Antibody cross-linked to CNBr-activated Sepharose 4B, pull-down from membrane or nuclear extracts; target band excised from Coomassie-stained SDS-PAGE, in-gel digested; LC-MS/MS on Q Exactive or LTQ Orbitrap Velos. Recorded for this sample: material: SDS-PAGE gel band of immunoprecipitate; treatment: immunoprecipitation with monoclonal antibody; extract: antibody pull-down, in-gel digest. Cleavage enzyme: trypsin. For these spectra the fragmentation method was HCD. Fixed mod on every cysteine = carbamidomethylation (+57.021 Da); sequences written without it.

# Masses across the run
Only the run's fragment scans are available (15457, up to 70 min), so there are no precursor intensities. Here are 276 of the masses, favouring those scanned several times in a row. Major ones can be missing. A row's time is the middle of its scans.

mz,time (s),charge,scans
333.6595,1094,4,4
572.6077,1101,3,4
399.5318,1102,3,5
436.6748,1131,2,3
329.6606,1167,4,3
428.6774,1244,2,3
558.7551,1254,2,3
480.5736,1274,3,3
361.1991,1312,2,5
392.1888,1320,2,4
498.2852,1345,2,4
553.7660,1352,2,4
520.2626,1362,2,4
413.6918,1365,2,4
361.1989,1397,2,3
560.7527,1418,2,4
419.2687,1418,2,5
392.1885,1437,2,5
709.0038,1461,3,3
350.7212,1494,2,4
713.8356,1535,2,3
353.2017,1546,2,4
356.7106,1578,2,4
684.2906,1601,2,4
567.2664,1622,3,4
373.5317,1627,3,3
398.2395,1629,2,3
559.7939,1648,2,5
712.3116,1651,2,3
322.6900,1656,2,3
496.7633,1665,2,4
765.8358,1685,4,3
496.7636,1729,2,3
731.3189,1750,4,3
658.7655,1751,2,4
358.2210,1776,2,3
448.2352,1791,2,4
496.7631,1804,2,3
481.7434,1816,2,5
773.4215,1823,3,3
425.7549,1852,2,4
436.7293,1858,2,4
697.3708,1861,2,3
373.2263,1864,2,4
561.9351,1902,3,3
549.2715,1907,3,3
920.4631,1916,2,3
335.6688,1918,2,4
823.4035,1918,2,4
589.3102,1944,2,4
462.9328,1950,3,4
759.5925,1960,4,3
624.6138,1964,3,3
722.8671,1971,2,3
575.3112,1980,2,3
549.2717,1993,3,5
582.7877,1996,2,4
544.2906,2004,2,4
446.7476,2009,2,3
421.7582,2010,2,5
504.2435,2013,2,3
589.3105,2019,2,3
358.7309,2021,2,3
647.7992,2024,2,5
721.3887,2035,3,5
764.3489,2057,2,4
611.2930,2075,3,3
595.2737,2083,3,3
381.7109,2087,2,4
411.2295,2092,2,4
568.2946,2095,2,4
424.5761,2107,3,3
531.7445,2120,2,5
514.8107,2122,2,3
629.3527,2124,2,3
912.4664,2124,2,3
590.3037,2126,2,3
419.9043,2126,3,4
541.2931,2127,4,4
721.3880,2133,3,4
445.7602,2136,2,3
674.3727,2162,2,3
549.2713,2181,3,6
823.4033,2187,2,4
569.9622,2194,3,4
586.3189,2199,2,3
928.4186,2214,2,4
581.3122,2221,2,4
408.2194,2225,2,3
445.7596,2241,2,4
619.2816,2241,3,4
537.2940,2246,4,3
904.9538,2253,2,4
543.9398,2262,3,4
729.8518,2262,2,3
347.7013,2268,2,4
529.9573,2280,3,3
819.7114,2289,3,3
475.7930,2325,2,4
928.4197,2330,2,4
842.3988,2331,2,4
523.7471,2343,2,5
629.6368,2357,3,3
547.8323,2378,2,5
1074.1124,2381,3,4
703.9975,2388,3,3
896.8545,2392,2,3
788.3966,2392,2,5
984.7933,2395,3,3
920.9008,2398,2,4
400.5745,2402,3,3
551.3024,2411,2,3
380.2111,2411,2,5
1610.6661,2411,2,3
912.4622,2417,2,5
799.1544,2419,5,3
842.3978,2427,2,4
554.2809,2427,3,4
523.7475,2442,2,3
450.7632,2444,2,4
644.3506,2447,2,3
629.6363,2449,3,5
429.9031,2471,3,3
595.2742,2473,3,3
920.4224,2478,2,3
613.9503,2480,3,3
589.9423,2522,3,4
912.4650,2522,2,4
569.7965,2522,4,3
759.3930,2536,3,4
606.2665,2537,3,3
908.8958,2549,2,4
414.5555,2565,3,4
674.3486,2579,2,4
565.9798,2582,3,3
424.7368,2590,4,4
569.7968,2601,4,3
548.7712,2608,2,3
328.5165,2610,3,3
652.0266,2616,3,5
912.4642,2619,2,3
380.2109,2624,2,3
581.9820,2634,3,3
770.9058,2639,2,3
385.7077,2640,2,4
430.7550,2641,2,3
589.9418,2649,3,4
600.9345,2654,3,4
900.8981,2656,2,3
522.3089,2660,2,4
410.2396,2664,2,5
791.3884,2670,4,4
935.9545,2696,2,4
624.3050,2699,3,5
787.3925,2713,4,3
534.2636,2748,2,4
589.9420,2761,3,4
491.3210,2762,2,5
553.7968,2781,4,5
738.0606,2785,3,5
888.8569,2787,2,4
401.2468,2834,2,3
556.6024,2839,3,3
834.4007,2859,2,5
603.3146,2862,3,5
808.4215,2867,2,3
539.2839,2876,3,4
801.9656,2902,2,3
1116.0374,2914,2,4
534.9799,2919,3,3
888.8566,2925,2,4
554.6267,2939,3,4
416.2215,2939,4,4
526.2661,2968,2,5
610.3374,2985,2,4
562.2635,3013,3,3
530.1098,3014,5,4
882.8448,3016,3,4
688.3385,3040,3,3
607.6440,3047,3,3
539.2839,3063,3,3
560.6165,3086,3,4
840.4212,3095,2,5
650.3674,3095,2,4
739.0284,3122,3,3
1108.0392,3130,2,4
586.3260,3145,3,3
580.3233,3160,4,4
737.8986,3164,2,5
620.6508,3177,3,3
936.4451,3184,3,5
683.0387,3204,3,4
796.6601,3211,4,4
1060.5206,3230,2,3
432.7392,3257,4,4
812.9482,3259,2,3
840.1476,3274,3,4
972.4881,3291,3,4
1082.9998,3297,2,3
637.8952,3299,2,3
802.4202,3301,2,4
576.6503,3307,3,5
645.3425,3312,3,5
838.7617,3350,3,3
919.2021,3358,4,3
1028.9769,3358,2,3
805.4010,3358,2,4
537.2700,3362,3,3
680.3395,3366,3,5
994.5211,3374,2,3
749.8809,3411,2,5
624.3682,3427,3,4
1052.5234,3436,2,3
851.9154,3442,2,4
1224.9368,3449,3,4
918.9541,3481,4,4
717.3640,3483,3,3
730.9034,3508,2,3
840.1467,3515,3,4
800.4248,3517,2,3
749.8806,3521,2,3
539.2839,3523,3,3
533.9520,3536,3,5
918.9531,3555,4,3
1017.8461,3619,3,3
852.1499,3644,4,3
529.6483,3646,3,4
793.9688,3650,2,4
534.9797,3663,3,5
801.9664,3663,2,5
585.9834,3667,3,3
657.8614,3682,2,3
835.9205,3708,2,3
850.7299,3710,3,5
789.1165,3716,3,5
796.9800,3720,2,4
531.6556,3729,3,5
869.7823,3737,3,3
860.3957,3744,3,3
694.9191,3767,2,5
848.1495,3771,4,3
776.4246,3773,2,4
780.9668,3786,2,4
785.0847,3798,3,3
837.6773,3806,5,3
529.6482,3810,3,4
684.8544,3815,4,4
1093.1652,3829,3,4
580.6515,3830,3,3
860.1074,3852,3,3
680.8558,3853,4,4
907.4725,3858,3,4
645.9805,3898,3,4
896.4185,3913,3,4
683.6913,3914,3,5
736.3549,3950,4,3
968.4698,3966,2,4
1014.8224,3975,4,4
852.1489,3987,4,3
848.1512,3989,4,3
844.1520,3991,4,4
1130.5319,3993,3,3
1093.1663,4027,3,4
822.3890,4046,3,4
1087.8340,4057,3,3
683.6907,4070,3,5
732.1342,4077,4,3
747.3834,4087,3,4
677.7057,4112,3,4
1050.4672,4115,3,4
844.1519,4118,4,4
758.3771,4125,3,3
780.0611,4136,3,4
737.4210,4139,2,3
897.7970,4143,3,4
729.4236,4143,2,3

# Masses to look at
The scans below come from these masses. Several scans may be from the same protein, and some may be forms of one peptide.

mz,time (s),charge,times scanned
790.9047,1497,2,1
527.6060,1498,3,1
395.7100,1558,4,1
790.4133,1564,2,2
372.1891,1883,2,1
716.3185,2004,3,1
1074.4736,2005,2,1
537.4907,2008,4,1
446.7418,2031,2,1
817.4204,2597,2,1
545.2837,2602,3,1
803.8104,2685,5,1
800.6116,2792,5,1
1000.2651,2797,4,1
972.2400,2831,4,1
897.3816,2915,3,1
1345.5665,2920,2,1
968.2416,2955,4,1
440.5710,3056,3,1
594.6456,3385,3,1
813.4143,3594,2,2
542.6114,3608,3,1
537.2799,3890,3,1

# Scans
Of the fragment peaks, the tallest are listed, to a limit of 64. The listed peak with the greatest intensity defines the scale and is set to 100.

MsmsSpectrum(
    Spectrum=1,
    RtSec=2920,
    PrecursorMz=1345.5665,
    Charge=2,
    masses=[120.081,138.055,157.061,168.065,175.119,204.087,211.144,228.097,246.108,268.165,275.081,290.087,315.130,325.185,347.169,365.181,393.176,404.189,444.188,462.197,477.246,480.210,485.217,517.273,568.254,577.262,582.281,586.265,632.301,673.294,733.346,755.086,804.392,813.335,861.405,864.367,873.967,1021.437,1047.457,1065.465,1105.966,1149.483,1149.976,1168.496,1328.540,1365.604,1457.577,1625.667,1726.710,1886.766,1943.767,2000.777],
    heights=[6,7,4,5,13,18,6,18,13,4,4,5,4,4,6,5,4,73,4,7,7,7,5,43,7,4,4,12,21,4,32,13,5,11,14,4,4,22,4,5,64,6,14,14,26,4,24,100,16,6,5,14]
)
Ion assignments: y1 (175.119), y3 (347.169), y4 (404.189), y5 (517.273), y6 (632.301), y7 (733.346), y8 (861.405), y9 (1021.437), y10 (1168.496), y11 (1328.540), y12 (1457.577), y14 (1625.667), y14++ (813.335), y15 (1726.710), y17 (1943.767), y18 (2000.777), y20++ (1105.966), y21++ (1149.483), b3 (246.108), b4 (393.176), b5 (480.210), b6 (577.262), b9 (804.392), b11 (1065.465), b2-H2O (157.061), b3-H2O (228.097), b5-H2O (462.197), b11-H2O (1047.457), a4 (365.181), int. PL (211.144), int. PLG (268.165), int. GGC (275.081), int. PLGG (325.185), int. PLGGC (485.217), int. PLGGCT (586.265), imm F (120.081), y21++ M+1 (1149.976)
Peptide: SSAFSPLGGCTPAECFCQTDIGGDR (very high)

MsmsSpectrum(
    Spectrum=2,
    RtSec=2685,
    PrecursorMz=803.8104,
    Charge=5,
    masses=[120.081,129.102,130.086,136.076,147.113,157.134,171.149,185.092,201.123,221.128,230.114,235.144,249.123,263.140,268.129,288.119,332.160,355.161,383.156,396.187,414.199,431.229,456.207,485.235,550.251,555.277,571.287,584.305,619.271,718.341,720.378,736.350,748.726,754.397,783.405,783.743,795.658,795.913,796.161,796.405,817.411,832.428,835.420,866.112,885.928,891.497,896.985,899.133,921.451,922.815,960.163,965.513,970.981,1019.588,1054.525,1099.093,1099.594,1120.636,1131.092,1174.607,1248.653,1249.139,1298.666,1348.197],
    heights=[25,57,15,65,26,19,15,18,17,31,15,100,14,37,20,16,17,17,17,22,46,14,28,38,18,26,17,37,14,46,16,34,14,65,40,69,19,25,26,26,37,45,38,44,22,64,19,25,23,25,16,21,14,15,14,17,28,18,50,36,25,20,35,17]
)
Ion assignments: y1 (147.113), y7 (891.497), y8 (1019.588), y9 (1120.636), y15++ (896.985), y16++ (965.513), y19++ (1131.092), y19+++ (754.397), y20++ (1174.607), y20+++ (783.405), y21+++ (832.428), y22++ (1298.666), y22+++ (866.112), y23++ (1348.197), y23+++ (899.133), y24+++ (922.815), b2 (263.140), b5 (550.251), b7 (736.350), b8 (835.420), y1-H2O (129.102), y1-NH3 (130.086), y19-CH4SO++ (1099.093), b3-H2O (332.160), b6-H2O (619.271), b7-H2O (718.341), b8-H2O (817.411), a2 (235.144), int. PS (185.092), int. VT (201.123), int. TF-CO (221.128), int. TQ (230.114), int. TF (249.123), int. SAE (288.119), int. PSTQ (414.199), int. PSTQA (485.235), int. PSTQAV (584.305), imm F (120.081), imm Y (136.076), y20+++ M+1 (783.743), y19-CH4SO++ M+1 (1099.594)
Peptide: YVSAESVVPSTQAVTFSPSFHNQAIM[+15.9949]VTKPVQEYKK isolated at M+1 (moderate); YVSAESVVPSTQ[+0.9840]AVTFSPSFHNQAIM[+15.9949]VTKPVQEYKK (very low)

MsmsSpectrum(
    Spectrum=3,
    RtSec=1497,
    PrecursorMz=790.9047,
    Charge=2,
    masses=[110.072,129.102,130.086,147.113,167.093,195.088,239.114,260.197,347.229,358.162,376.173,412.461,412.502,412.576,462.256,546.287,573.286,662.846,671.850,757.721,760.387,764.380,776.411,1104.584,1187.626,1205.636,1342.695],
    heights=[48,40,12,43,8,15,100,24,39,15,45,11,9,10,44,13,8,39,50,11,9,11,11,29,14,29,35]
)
Ion assignments: y1 (147.113), y2 (260.197), y3 (347.229), y4 (462.256), y7 (776.411), y10 (1104.584), y11 (1205.636), y12 (1342.695), y12++ (671.850), b2 (239.114), b3 (376.173), y1-H2O (129.102), y1-NH3 (130.086), y11-H2O (1187.626), y12-H2O++ (662.846), b3-H2O (358.162), imm H (110.072)
Peptide: THHTNTLSNIN[+0.9840]SIK (high)

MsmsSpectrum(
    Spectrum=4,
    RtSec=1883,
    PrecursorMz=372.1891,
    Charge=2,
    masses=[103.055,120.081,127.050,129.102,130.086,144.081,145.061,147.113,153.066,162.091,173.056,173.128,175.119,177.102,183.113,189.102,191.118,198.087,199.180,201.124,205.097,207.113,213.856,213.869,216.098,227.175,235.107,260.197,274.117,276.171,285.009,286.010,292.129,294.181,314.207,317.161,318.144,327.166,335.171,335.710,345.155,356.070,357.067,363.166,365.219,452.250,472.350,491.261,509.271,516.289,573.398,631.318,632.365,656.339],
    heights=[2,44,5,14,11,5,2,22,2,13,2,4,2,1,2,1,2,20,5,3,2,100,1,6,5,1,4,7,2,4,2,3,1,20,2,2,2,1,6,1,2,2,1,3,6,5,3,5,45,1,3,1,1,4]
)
Ion assignments: y1 (147.113), y2 (294.181), y3 (365.219), y4 (452.250), y5 (509.271), y6 (656.339), b2 (235.107), b3 (292.129), y1-H2O (129.102), y1-NH3 (130.086), y2-H2O (276.171), y5-H2O (491.261), b3-H2O (274.117), a2 (207.113), int. GS-H2O (127.050), int. GS (145.061), int. FG-CO (177.102), int. GSA-H2O (198.087), int. FG (205.097), int. GSA (216.098), int. FGSA (363.166), imm F (120.081)
Peptide: SFGSAFK (very high)

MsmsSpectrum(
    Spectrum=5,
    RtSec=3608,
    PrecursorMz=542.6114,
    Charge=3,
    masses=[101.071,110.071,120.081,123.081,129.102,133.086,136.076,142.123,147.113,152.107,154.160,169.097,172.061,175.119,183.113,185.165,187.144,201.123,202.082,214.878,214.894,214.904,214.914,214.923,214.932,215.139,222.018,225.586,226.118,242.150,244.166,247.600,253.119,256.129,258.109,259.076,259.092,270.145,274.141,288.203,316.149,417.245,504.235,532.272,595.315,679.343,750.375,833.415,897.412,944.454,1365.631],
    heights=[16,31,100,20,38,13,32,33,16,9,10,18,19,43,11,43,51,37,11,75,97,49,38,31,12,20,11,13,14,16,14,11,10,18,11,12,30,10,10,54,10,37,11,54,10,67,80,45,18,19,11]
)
Ion assignments: y1 (175.119), y2 (288.203), y3 (417.245), y4 (532.272), y5 (679.343), y6 (750.375), y7 (897.412), b2 (215.139), y7-CH4SO (833.415), y8-H2O++ (504.235), a2 (187.144), int. SSV-H2O (256.129), int. SSV (274.141), imm Q (101.071), imm F (120.081)
Peptide: LTSSVLQM[+15.9949]AFDELR (very high)

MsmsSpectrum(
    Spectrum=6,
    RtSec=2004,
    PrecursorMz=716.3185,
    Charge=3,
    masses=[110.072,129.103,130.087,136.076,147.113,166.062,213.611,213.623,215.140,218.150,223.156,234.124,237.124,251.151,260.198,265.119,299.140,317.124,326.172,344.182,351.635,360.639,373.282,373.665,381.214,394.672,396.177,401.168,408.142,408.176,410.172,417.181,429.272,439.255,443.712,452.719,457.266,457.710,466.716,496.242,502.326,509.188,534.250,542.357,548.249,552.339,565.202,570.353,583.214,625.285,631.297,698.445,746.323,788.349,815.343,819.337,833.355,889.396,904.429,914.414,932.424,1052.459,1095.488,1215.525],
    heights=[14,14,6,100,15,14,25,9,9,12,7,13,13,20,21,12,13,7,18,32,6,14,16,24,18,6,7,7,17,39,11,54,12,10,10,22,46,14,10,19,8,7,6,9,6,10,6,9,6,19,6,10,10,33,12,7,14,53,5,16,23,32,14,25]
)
Ion assignments: y1 (147.113), y2 (218.150), y3 (381.214), y4 (496.242), y5 (625.285), y6 (788.349), y7 (889.396), y8 (1052.459), y9 (1215.525), b2 (251.151), b5 (631.297), b6 (746.323), b6++ (373.665), b7 (833.355), b7++ (417.181), b8 (932.424), b8++ (466.716), b9 (1095.488), b9++ (548.249), y1-H2O (129.103), y1-NH3 (130.087), b7-H2O (815.343), b7-H2O++ (408.176), b8-H2O (914.414), b8-H2O++ (457.710), a2 (223.156), a8 (904.429), int. YT-CO (237.124), int. YT (265.119), int. YED (408.142), int. TYED (509.188), imm H (110.072), imm Y (136.076)
Peptide: IHENHDSVYYTYEDYAK (very high)

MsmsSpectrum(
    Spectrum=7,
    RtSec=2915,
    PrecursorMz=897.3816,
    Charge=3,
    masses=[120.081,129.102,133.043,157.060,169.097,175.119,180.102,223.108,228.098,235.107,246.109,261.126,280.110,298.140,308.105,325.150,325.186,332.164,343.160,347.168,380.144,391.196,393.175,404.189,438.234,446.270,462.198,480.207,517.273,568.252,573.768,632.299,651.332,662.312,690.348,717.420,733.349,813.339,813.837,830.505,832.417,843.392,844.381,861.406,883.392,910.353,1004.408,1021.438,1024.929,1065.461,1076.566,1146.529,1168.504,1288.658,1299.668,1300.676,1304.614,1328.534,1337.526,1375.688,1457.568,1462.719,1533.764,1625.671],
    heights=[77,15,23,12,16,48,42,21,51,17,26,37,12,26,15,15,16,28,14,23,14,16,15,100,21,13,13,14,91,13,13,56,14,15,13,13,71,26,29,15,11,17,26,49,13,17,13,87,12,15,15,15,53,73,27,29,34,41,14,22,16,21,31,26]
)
Same neutral mass as scan 1, in a different charge state and at about the same time. Recurring here: that scan's y7, y8, y9, y10, y11, y12, y14 and y14++.
Ion assignments: y1 (175.119), y3 (347.168), y4 (404.189), y5 (517.273), y6 (632.299), y7 (733.349), y8 (861.406), y9 (1021.438), y10 (1168.504), y11 (1328.534), y12 (1457.568), y14 (1625.671), y14++ (813.339), b3 (246.109), b4 (393.175), b5 (480.207), b7 (690.348), b11 (1065.461), y8-H2O (843.392), y8-NH3 (844.381), y9-NH3 (1004.408), b2-H2O (157.060), b3-H2O (228.098), b5-H2O (462.198), int. PA (169.097), int. FS (235.107), int. CF-CO (280.110), int. PAE (298.140), int. CF (308.105), int. PLGG (325.186), int. DIGG (343.160), imm F (120.081), imm C(cam) (133.043), y14++ M+1 (813.837)
Peptide: SSAFSPLGGCTPAECFCQTDIGGDR (very high)

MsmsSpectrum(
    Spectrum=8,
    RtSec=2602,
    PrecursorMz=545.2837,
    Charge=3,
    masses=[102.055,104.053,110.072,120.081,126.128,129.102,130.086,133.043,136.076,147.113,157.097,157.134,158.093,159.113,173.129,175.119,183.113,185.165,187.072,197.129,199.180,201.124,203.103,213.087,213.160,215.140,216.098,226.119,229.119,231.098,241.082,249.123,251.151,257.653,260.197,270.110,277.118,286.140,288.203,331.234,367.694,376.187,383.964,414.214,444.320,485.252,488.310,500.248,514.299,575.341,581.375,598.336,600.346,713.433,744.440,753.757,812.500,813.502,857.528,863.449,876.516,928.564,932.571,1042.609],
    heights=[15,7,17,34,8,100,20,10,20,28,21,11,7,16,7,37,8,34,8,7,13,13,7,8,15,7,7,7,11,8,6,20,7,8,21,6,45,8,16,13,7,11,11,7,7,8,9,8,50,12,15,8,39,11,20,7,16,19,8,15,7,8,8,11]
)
Ion assignments: y1 (147.113), y2 (260.197), y3 (331.234), y4 (444.320), y5 (581.375), y6 (744.440), y7 (857.528), y8 (928.564), y9 (1042.609), b2 (157.097), y1-NH3 (130.086), b3-H2O (226.119), a2 (129.102), int. LYH (414.214), int. ALYH (485.252), imm H (110.072), imm C(cam) (133.043), imm Y (136.076)
Peptide: GVSSCTNALYHLAIK (very high)

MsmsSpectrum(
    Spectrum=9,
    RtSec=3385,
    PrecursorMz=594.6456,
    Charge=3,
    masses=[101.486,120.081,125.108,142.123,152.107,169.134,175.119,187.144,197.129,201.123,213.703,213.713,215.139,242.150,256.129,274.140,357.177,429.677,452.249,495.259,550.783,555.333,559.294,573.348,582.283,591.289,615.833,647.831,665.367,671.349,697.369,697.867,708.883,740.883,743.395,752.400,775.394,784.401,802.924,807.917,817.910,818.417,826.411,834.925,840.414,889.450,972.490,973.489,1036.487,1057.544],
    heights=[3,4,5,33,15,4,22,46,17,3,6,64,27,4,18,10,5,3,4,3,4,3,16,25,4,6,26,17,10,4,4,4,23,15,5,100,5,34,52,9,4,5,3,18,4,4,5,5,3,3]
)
Against scan 5, this peptide measures about 156.10 Da heavier. Shared peaks include that scan's b2 and y1. Shifted by that mass: that scan's y3 to 573.348 (y4 here).
Ion assignments: y1 (175.119), y4 (573.348), y9++ (591.289), y10++ (647.831), y11++ (697.369), y12++ (740.883), y13++ (784.401), y14++ (834.925), b2 (215.139), y4-H2O (555.333), y5-NH3 (671.349), y6-NH3 (818.417), y7-NH3 (889.450), y8-NH3 (1036.487), y9-CH4SO++ (559.294), y9-H2O++ (582.283), y10-CH4SO++ (615.833), y11-CH4SO++ (665.367), y12-CH4SO++ (708.883), y13-CH4SO++ (752.400), y13-H2O++ (775.394), y14-CH4SO++ (802.924), y14-NH3++ (826.411), b2-H2O (197.129), a2 (187.144), int. SSV-H2O (256.129), int. SSV (274.140), imm F (120.081), y11++ M+1 (697.867)
Peptide: LTSSVLQM[+15.9949]AFDELRR (very high)

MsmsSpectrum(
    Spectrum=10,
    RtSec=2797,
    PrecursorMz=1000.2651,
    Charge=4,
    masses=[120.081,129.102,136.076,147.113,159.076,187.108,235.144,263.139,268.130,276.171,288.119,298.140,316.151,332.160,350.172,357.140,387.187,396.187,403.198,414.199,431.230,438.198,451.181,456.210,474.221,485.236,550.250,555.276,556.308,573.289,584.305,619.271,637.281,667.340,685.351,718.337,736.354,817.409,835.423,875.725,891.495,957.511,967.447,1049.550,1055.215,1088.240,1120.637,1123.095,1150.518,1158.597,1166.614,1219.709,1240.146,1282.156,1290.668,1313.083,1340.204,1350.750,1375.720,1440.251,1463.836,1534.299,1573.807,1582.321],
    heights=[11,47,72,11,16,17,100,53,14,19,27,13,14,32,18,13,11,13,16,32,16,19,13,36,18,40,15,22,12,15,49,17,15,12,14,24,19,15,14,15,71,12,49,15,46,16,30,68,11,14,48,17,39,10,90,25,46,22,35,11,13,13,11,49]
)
Ion assignments: y1 (147.113), y7 (891.495), y9 (1120.637), y10 (1219.709), y11 (1350.750), y12 (1463.836), y16++ (957.511), y19++ (1123.095), y20++ (1166.614), y21++ (1240.146), y22++ (1290.668), y23++ (1340.204), y24++ (1375.720), y28++ (1582.321), y28+++ (1055.215), y29+++ (1088.240), b2 (263.139), b3 (350.172), b5 (550.250), b6 (637.281), b7 (736.354), b8 (835.423), y1-H2O (129.102), y22-NH3++ (1282.156), y28-NH3++ (1573.807), b3-H2O (332.160), b4-H2O (403.198), b6-H2O (619.271), b7-H2O (718.337), b8-H2O (817.409), a2 (235.144), int. SA (159.076), int. VS (187.108), int. SAE (288.119), int. ESV-H2O (298.140), int. ESV (316.151), int. VSAE (387.187), int. PSTQ (414.199), int. PSTQA (485.236), int. PSTQAV (584.305), imm F (120.081), imm Y (136.076)
Peptide: YVSAESVVPSTQAVTFSPSFHNQAIMVTKPVQEYKK (very high)

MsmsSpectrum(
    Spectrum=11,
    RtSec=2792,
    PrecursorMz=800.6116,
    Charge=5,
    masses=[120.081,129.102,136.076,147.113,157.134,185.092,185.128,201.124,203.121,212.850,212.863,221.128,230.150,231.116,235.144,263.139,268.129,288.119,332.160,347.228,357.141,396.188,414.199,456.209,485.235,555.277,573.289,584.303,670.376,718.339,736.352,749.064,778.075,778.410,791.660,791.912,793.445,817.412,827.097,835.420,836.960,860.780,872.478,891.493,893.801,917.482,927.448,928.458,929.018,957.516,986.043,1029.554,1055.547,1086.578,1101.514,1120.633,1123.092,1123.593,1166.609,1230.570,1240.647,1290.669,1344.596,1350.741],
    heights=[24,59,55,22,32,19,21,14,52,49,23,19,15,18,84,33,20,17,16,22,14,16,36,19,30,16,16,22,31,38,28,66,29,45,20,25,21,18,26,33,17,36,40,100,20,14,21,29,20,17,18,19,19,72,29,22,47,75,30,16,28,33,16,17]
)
Ion assignments: y1 (147.113), y7 (891.493), y9 (1120.633), y11 (1350.741), y16++ (957.516), y19++ (1123.092), y19+++ (749.064), y20++ (1166.609), y20+++ (778.075), y21+++ (827.097), y22++ (1290.669), y22+++ (860.780), y23+++ (893.801), y24+++ (917.482), b2 (263.139), b7 (736.352), b8 (835.420), y1-H2O (129.102), b3-H2O (332.160), b7-H2O (718.339), b8-H2O (817.412), a2 (235.144), int. AI-CO (157.134), int. PS (185.092), int. AI (185.128), int. VT (201.124), int. MV-CO (203.121), int. TK (230.150), int. MV (231.116), int. SAE (288.119), int. PSTQ (414.199), int. PSTQA (485.235), int. PSTQAV (584.303), imm F (120.081), imm Y (136.076), y20+++ M+1 (778.410), y19++ M+1 (1123.593)
Peptide: YVSAESVVPSTQAVTFSPSFHNQAIMVTKPVQEYKK isolated at M+1 (moderate); YVSAESVVPSTQ[+0.9840]AVTFSPSFHNQAIMVTKPVQEYKK (very low)

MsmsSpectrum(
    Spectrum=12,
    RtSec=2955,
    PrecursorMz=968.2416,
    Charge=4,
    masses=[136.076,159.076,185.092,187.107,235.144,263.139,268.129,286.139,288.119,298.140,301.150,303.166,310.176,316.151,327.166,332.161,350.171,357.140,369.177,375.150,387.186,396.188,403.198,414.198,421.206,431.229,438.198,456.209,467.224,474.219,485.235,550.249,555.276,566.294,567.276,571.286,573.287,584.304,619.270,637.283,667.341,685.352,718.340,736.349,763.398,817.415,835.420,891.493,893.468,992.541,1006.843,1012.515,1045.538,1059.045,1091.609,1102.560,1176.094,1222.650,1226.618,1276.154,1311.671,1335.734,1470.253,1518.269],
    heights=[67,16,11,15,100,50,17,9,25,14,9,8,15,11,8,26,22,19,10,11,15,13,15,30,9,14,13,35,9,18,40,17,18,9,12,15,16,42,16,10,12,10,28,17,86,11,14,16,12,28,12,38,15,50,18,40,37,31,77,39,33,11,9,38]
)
Compared with scan 10, the neutral mass is about 128.09 Da lighter. The peaks in common include that scan's b2, b3, b5, b6, b7 and b8. Moved by the same mass: scan 10's y7 to 763.398 (y6 here), y9 to 992.541 (y8 here), y10 to 1091.609 (y9 here), y11 to 1222.650 (y10 here), y12 to 1335.734 (y11 here).
Ion assignments: y2 (310.176), y4 (567.276), y6 (763.398), y7 (891.493), y8 (992.541), y9 (1091.609), y10 (1222.650), y11 (1335.734), y15++ (893.468), y18++ (1059.045), y19++ (1102.560), y20++ (1176.094), y21++ (1226.618), y22++ (1276.154), y23++ (1311.671), y27++ (1518.269), y27+++ (1012.515), y28+++ (1045.538), b2 (263.139), b3 (350.171), b4 (421.206), b5 (550.249), b6 (637.283), b7 (736.349), b8 (835.420), b3-H2O (332.161), b4-H2O (403.198), b6-H2O (619.270), b7-H2O (718.340), b8-H2O (817.415), a2 (235.144), int. SA (159.076), int. PS (185.092), int. VS (187.107), int. PST-H2O (268.129), int. PST (286.139), int. SAE (288.119), int. ESV-H2O (298.140), int. TQA (301.150), int. ESV (316.151), int. SAES (375.150), int. VSAE (387.186), int. PSTQ (414.198), int. PSTQA (485.235), int. PSTQAV (584.304), imm Y (136.076)
Peptide: YVSAESVVPSTQAVTFSPSFHNQAIMVTKPVQEYK (very high)

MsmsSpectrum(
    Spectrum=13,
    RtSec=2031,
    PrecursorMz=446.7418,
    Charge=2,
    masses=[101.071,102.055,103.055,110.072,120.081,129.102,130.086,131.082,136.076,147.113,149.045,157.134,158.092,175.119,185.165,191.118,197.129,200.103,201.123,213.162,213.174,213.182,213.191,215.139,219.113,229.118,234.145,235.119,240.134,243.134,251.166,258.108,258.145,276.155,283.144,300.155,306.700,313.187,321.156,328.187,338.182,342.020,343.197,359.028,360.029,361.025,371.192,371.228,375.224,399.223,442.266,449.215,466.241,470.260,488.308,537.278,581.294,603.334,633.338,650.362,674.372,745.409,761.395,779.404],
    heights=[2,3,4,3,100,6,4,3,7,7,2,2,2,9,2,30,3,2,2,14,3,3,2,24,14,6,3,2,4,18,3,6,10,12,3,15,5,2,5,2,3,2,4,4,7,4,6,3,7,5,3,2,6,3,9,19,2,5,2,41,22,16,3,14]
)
Ion assignments: y1 (147.113), y2 (276.155), y3 (375.224), y4 (488.308), y5 (603.334), y6 (674.372), y7 (745.409), b2 (219.113), y1-H2O (129.102), y1-NH3 (130.086), y2-H2O (258.145), a2 (191.118), int. LV-CO (185.165), int. DL-CO (201.123), int. LV (213.162), int. DL (229.118), int. AAD (258.108), int. ADL (300.155), int. DLV (328.187), int. AADL (371.192), int. ADLV (399.223), imm E (102.055), imm F (120.081)
Peptide: FAADLVEK (very high)

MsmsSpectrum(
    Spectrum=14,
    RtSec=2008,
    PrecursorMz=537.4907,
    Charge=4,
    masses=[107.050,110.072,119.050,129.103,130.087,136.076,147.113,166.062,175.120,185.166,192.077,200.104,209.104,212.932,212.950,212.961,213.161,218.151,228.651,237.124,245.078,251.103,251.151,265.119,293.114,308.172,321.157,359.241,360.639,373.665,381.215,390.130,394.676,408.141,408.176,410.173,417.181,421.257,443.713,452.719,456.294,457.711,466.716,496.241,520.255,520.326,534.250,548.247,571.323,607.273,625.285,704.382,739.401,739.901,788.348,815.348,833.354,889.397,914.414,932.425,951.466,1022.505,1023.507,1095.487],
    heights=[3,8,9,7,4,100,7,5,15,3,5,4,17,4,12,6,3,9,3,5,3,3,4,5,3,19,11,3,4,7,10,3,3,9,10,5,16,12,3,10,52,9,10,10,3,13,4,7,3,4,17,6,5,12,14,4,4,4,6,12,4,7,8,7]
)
The same neutral mass as scan 6, at another charge and at about the same time. Shared peaks include scan 6's b9++, y1, y2, y3, y4, y5, y6 and y7.
Ion assignments: y1 (147.113), y2 (218.151), y3 (381.215), y4 (496.241), y5 (625.285), y6 (788.348), y6++ (394.676), y7 (889.397), b2 (251.151), b6++ (373.665), b7 (833.354), b7++ (417.181), b8 (932.425), b8++ (466.716), b9 (1095.487), b9++ (548.247), y1-H2O (129.103), y1-NH3 (130.087), y5-H2O (607.273), b7-H2O (815.348), b7-H2O++ (408.176), b8-H2O (914.414), b8-H2O++ (457.711), int. YT-CO (237.124), int. ED (245.078), int. YT (265.119), int. YE (293.114), int. YED-H2O (390.130), int. YED (408.141), imm H (110.072), imm Y (136.076)
Peptide: IHENHDSVYYTYEDYAK (very high)

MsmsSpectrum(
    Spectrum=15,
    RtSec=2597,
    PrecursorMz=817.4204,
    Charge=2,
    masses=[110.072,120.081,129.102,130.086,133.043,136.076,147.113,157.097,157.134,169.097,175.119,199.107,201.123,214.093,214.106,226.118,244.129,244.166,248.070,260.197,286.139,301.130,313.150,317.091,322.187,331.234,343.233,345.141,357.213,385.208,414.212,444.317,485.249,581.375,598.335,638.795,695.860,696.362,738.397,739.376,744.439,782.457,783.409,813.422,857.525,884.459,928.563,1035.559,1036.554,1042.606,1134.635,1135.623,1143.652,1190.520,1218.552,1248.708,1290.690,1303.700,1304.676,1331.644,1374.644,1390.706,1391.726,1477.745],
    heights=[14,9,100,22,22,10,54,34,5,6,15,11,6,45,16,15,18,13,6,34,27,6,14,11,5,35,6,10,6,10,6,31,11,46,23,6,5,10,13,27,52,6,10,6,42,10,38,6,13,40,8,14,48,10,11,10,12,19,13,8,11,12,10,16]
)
The same neutral mass as scan 8, in a different charge state and at about the same time. Shared peaks include that scan's y2, y3, y4, y5, y6, y7, y8 and y9.
Ion assignments: y1 (147.113), y2 (260.197), y3 (331.234), y4 (444.317), y5 (581.375), y6 (744.439), y7 (857.525), y8 (928.563), y9 (1042.606), y10 (1143.652), y12 (1390.706), y12++ (695.860), y13 (1477.745), y13++ (739.376), b2 (157.097), b3 (244.129), b11 (1190.520), b13 (1374.644), y1-NH3 (130.086), b3-H2O (226.118), b4-H2O (313.150), a2 (129.102), int. SC (248.070), int. YH (301.130), int. HLA (322.187), int. LYH (414.212), int. ALYH (485.249), imm H (110.072), imm C(cam) (133.043), imm Y (136.076)
Peptide: GVSSCTNALYHLAIK (very high)

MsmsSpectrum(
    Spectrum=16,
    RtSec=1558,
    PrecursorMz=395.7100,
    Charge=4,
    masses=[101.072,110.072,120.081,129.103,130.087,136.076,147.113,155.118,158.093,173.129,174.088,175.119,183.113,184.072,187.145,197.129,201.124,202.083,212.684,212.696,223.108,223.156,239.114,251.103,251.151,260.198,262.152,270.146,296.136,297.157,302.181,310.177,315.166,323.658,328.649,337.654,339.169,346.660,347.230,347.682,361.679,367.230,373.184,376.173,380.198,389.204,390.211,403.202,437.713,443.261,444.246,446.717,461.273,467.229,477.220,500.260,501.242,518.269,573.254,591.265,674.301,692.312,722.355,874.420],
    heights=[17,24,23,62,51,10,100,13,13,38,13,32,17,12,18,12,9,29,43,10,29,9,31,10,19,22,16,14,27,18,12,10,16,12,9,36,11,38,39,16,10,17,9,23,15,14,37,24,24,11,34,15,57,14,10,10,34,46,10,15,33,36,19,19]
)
Against scan 3, the neutral mass is about 0.98 Da lighter. The peaks in common include that scan's b2, b3, y1, y2 and y3. Shifted by that mass: that scan's y4 to 461.273.
Ion assignments: y1 (147.113), y2 (260.198), y3 (347.230), y4 (461.273), b2 (239.114), b3 (376.173), b4 (477.220), b5 (591.265), b5++ (296.136), b6 (692.312), b6++ (346.660), b7++ (403.202), b8++ (446.717), y1-H2O (129.103), y1-NH3 (130.087), y4-H2O (443.261), y4-NH3 (444.246), b5-H2O (573.254), b6-H2O (674.301), b6-H2O++ (337.654), b8-H2O (874.420), b8-H2O++ (437.713), int. LS-CO (173.129), int. SN-CO (174.088), int. LS-H2O (183.113), int. SN-H2O (184.072), int. LS (201.124), int. SN (202.083), int. LSN-H2O (297.157), int. LSN (315.166), imm H (110.072)
Peptide: THHTNTLSNINSIK (very high)

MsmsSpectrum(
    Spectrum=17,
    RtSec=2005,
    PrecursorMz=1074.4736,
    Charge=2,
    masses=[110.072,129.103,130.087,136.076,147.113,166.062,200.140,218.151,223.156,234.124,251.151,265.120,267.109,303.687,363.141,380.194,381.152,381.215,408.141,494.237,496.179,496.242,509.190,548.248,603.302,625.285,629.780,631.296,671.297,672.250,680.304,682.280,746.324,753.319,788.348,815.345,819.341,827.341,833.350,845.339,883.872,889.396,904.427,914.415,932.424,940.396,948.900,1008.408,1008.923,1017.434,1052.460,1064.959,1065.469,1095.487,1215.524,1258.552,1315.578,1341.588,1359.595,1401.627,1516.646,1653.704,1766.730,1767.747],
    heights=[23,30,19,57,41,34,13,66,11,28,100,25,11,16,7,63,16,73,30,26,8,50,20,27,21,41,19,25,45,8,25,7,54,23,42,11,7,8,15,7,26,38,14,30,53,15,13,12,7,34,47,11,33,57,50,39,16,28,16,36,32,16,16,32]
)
Ion assignments: y1 (147.113), y2 (218.151), y3 (381.215), y4 (496.242), y5 (625.285), y6 (788.348), y7 (889.396), y8 (1052.460), y9 (1215.524), y11 (1401.627), y12 (1516.646), y13 (1653.704), y14 (1767.747), y15++ (948.900), y16++ (1017.434), b2 (251.151), b3 (380.194), b4 (494.237), b5 (631.296), b6 (746.324), b7 (833.350), b8 (932.424), b9 (1095.487), b9++ (548.248), b10 (1258.552), b10++ (629.780), b11 (1359.595), b11++ (680.304), b14 (1766.730), b14++ (883.872), y1-H2O (129.103), y1-NH3 (130.087), y2-H2O (200.140), y15-NH3++ (940.396), y16-NH3++ (1008.923), b7-H2O (815.345), b8-H2O (914.415), b11-H2O (1341.588), b11-H2O++ (671.297), b12-NH3++ (753.319), a2 (223.156), a5 (603.302), a8 (904.427), precursor-H2O++ (1064.959), precursor-NH3++ (1065.469), int. YT (265.120), int. HE (267.109), int. HEN-H2O (363.141), int. HEN (381.152), int. YED (408.141), int. ENHD (496.179), int. TYED (509.190), imm H (110.072), imm Y (136.076)
Peptide: IHENHDSVYYTYEDYAK isolated at M+1 (very high)

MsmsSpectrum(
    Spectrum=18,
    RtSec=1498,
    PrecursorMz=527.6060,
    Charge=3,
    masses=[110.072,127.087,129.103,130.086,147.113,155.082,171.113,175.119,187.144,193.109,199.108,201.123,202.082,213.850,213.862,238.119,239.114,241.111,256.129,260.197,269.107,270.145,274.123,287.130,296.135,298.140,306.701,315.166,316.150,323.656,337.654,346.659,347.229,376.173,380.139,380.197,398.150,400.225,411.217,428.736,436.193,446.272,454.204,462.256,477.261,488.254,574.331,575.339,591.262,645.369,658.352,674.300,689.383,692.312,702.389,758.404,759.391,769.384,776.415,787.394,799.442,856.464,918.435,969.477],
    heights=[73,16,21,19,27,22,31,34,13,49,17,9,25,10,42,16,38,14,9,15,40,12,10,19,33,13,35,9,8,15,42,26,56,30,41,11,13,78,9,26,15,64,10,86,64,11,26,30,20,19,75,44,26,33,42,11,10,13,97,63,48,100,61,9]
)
The same neutral mass as scan 3, at another charge and at about the same time. Recurring here: scan 3's b2, b3, y1, y2, y3, y4 and y7.
Ion assignments: y1 (147.113), y2 (260.197), y3 (347.229), y4 (462.256), y5 (575.339), y6 (689.383), y7 (776.415), b2 (239.114), b3 (376.173), b5 (591.262), b5++ (296.135), b6 (692.312), b6++ (346.659), y1-H2O (129.103), y1-NH3 (130.086), y7-H2O (758.404), y7-NH3 (759.391), y7-NH3++ (380.197), b5-H2O++ (287.130), b6-H2O (674.300), b6-H2O++ (337.654), int. LS (201.123), int. SN (202.082), int. IN[+0.9840]S-H2O (298.140), int. LSN (315.166), int. IN[+0.9840]S (316.150), int. HTNT (454.204), imm H (110.072)
Peptide: THHTNTLSNIN[+0.9840]SIK (very high)

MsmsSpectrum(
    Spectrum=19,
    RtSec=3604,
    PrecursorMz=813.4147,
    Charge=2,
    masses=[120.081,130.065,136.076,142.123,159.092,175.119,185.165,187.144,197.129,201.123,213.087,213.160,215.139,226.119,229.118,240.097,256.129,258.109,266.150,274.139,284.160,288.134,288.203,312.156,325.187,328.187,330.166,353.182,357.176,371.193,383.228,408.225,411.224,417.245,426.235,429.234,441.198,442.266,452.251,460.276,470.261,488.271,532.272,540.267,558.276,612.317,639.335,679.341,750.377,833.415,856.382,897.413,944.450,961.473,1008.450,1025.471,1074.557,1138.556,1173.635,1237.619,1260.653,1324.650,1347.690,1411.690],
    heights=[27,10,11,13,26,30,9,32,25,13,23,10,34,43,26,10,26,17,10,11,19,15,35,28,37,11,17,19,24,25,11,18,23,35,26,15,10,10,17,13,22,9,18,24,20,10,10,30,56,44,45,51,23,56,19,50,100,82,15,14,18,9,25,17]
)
Same neutral mass as scan 5, at another charge and at about the same time. The peaks in common include scan 5's b2, y1, y2, y3, y4, y5, y6 and y7.
Ion assignments: y1 (175.119), y2 (288.203), y3 (417.245), y4 (532.272), y5 (679.341), y6 (750.377), y7 (897.413), y8 (1025.471), y9 (1138.556), y10 (1237.619), y11 (1324.650), y12 (1411.690), b2 (215.139), b5 (488.271), y7-CH4SO (833.415), y8-CH4SO (961.473), y8-NH3 (1008.450), y9-CH4SO (1074.557), y11-CH4SO (1260.653), y12-CH4SO (1347.690), b2-H2O (197.129), b3-H2O (284.160), b4-H2O (371.193), b5-H2O (470.261), a2 (187.144), a5 (460.276), int. VL-CO (185.165), int. VL (213.160), int. SSV-H2O (256.129), int. SSV (274.139), imm F (120.081)
Peptide: LTSSVLQM[+15.9949]AFDELR (very high)

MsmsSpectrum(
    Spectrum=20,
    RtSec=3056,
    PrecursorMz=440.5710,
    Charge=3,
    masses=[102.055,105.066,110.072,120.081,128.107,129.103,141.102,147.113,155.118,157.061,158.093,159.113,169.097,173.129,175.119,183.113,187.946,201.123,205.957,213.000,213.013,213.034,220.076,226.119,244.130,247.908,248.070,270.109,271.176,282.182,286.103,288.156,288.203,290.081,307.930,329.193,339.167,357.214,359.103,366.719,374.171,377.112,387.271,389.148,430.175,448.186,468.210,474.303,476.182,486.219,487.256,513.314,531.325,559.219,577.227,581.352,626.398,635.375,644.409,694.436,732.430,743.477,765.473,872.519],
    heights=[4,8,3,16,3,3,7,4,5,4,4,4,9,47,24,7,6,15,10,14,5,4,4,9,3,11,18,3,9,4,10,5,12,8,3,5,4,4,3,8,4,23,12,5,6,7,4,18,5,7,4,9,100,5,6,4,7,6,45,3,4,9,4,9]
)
Ion assignments: y1 (175.119), y2 (288.203), y3 (387.271), y4 (474.303), y5 (531.325), y6 (644.409), y7 (743.477), y8 (872.519), b2 (201.123), b3 (288.156), b4 (448.186), b5 (577.227), y1-NH3 (158.093), y2-NH3 (271.176), y5-H2O (513.314), y6-H2O (626.398), b2-H2O (183.113), b4-H2O (430.175), b5-H2O (559.219), a2 (173.129), int. SC-CO (220.076), int. GSV-H2O (226.119), int. GSV (244.130), int. SC (248.070), int. CE (290.081), int. VLGS (357.214), int. SCE-H2O (359.103), int. SCE (377.112), int. CEV (389.148), int. SCEV (476.182), imm E (102.055)
Peptide: SISCEVLGSVLR (very high)

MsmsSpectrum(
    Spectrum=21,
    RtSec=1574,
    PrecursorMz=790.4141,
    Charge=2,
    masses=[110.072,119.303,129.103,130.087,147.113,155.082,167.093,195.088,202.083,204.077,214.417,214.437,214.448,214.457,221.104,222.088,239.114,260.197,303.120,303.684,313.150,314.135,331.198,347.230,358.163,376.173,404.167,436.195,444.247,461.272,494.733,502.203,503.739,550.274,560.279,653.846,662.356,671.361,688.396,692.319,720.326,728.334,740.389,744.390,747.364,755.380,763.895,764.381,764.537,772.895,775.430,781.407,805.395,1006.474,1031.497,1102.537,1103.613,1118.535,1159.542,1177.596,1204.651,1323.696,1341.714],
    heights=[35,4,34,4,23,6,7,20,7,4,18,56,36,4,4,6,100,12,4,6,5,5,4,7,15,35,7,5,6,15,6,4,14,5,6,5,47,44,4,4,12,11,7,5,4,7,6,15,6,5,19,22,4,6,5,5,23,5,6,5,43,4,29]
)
The same neutral mass as scan 16, in a different charge state and at about the same time. Recurring here: that scan's b2, b3, y1, y2, y3 and y4.
Ion assignments: y1 (147.113), y2 (260.197), y3 (347.230), y4 (461.272), y6 (688.396), y7 (775.430), y10 (1103.613), y11 (1204.651), y12 (1341.714), y12++ (671.361), b2 (239.114), b3 (376.173), b7 (805.395), b9 (1006.474), b9++ (503.739), b10++ (560.279), y1-H2O (129.103), y1-NH3 (130.087), y4-NH3 (444.247), y12-H2O (1323.696), y12-H2O++ (662.356), b2-H2O (221.104), b3-H2O (358.163), b9-H2O++ (494.733), b10-NH3 (1102.537), precursor-H2O++ (781.407), int. SN (202.083), imm H (110.072)
Peptide: THHTNTLSNINSIK (very high)

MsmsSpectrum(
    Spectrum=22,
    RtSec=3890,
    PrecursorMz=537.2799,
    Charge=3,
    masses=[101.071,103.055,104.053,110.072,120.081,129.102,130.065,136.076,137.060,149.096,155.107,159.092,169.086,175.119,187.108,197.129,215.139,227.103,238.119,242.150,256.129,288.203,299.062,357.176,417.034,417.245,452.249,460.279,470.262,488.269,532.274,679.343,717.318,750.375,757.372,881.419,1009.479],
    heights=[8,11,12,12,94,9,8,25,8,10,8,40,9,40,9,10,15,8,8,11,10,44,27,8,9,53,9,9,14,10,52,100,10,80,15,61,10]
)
Against scan 5, the neutral mass is about 15.99 Da lighter. The peaks in common include scan 5's b2, y1, y2, y3, y4, y5 and y6. Shifted by that mass: that scan's y7 to 881.419.
Ion assignments: y1 (175.119), y2 (288.203), y3 (417.245), y4 (532.274), y5 (679.343), y6 (750.375), y7 (881.419), y8 (1009.479), b2 (215.139), b5 (488.269), b2-H2O (197.129), b5-H2O (470.262), a5 (460.279), int. SV (187.108), int. LQ (242.150), imm Q (101.071), imm M (104.053), imm F (120.081)
Peptide: LTSSVLQMAFDELR (very high)

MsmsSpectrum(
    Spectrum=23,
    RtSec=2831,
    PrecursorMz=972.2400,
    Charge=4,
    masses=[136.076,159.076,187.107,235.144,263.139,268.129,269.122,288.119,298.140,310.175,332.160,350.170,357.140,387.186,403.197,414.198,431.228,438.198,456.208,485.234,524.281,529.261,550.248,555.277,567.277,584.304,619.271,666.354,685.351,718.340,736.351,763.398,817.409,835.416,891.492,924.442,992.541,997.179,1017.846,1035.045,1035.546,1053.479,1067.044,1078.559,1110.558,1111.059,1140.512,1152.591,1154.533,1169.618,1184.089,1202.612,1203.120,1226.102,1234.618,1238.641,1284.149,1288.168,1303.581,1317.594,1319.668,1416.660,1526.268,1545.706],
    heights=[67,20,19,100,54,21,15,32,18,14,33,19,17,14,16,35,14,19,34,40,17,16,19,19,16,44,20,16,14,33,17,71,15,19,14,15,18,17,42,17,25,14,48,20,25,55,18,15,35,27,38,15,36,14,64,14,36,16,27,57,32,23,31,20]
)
Relative to scan 12, this peptide measures about 15.99 Da heavier. Recurring here: that scan's b5, b7, b8, y2, y4, y6, y7 and y8. Shifted by that mass, divided by the ion's charge: that scan's y10 to 1238.641, y18++ to 1067.044, y19++ to 1110.558, y20++ to 1184.089, y21++ to 1234.618.
Ion assignments: y2 (310.175), y4 (567.277), y6 (763.398), y7 (891.492), y8 (992.541), y10 (1238.641), y18++ (1067.044), y19++ (1110.558), y20++ (1184.089), y21++ (1234.618), y22++ (1284.149), y27++ (1526.268), y27+++ (1017.846), b2 (263.139), b3 (350.170), b5 (550.248), b7 (736.351), b8 (835.416), y18-CH4SO++ (1035.045), y19-CH4SO++ (1078.559), y21-CH4SO++ (1202.612), y21-NH3++ (1226.102), b3-H2O (332.160), b4-H2O (403.197), b6-H2O (619.271), b7-H2O (718.340), b8-H2O (817.409), a2 (235.144), int. SA (159.076), int. VS (187.107), int. SAE (288.119), int. VSAE (387.186), int. PSTQ (414.198), int. AIM[+15.9949]V (431.228), int. PSTQA (485.234), int. PSTQAV (584.304), imm Y (136.076), y18-CH4SO++ M+1 (1035.546), y19++ M+1 (1111.059), y21-CH4SO++ M+1 (1203.120)
Peptide: YVSAESVVPSTQAVTFSPSFHNQAIM[+15.9949]VTKPVQEYK (very high)

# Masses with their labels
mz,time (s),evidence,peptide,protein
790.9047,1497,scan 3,THHTNTLSNIN[+0.9840]SIK,AKAP11
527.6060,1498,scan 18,THHTNTLSNIN[+0.9840]SIK,AKAP11
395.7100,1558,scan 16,THHTNTLSNINSIK,AKAP11
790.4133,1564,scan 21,THHTNTLSNINSIK,AKAP11
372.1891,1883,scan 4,SFGSAFK,AKAP11
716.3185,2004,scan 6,IHENHDSVYYTYEDYAK,AKAP11
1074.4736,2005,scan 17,IHENHDSVYYTYEDYAK isolated at M+1,AKAP11
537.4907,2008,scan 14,IHENHDSVYYTYEDYAK,AKAP11
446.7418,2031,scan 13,FAADLVEK,AKAP11
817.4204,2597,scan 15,GVSSCTNALYHLAIK,AKAP11
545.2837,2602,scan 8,GVSSCTNALYHLAIK,AKAP11
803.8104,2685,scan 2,YVSAESVVPSTQAVTFSPSFHNQAIM[+15.9949]VTKPVQEYKK isolated at M+1 (uncertain),AKAP11
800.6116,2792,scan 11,YVSAESVVPSTQAVTFSPSFHNQAIMVTKPVQEYKK isolated at M+1 (uncertain),AKAP11
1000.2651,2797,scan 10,YVSAESVVPSTQAVTFSPSFHNQAIMVTKPVQEYKK,AKAP11
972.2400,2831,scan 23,YVSAESVVPSTQAVTFSPSFHNQAIM[+15.9949]VTKPVQEYK,AKAP11
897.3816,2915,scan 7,SSAFSPLGGCTPAECFCQTDIGGDR,AKAP11
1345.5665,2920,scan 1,SSAFSPLGGCTPAECFCQTDIGGDR,AKAP11
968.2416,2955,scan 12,YVSAESVVPSTQAVTFSPSFHNQAIMVTKPVQEYK,AKAP11
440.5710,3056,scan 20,SISCEVLGSVLR,AKAP11
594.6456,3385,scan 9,LTSSVLQM[+15.9949]AFDELRR,AKAP11
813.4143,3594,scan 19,LTSSVLQM[+15.9949]AFDELR,AKAP11
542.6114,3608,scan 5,LTSSVLQM[+15.9949]AFDELR,AKAP11
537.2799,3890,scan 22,LTSSVLQMAFDELR,AKAP11

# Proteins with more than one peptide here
- Scans 1, 2, 3, 4, 5, 6, 7, 8, 9, 10, 11, 12, 13, 14, 15, 16, 17, 18, 19, 20, 21, 22 and 23: 11 peptides of A-kinase anchor protein 11 (AKAP11, Q9UKA4, Homo sapiens). These scans cover residues 452-519, 553-567, 572-601 and 727-762 of its 1901 residues.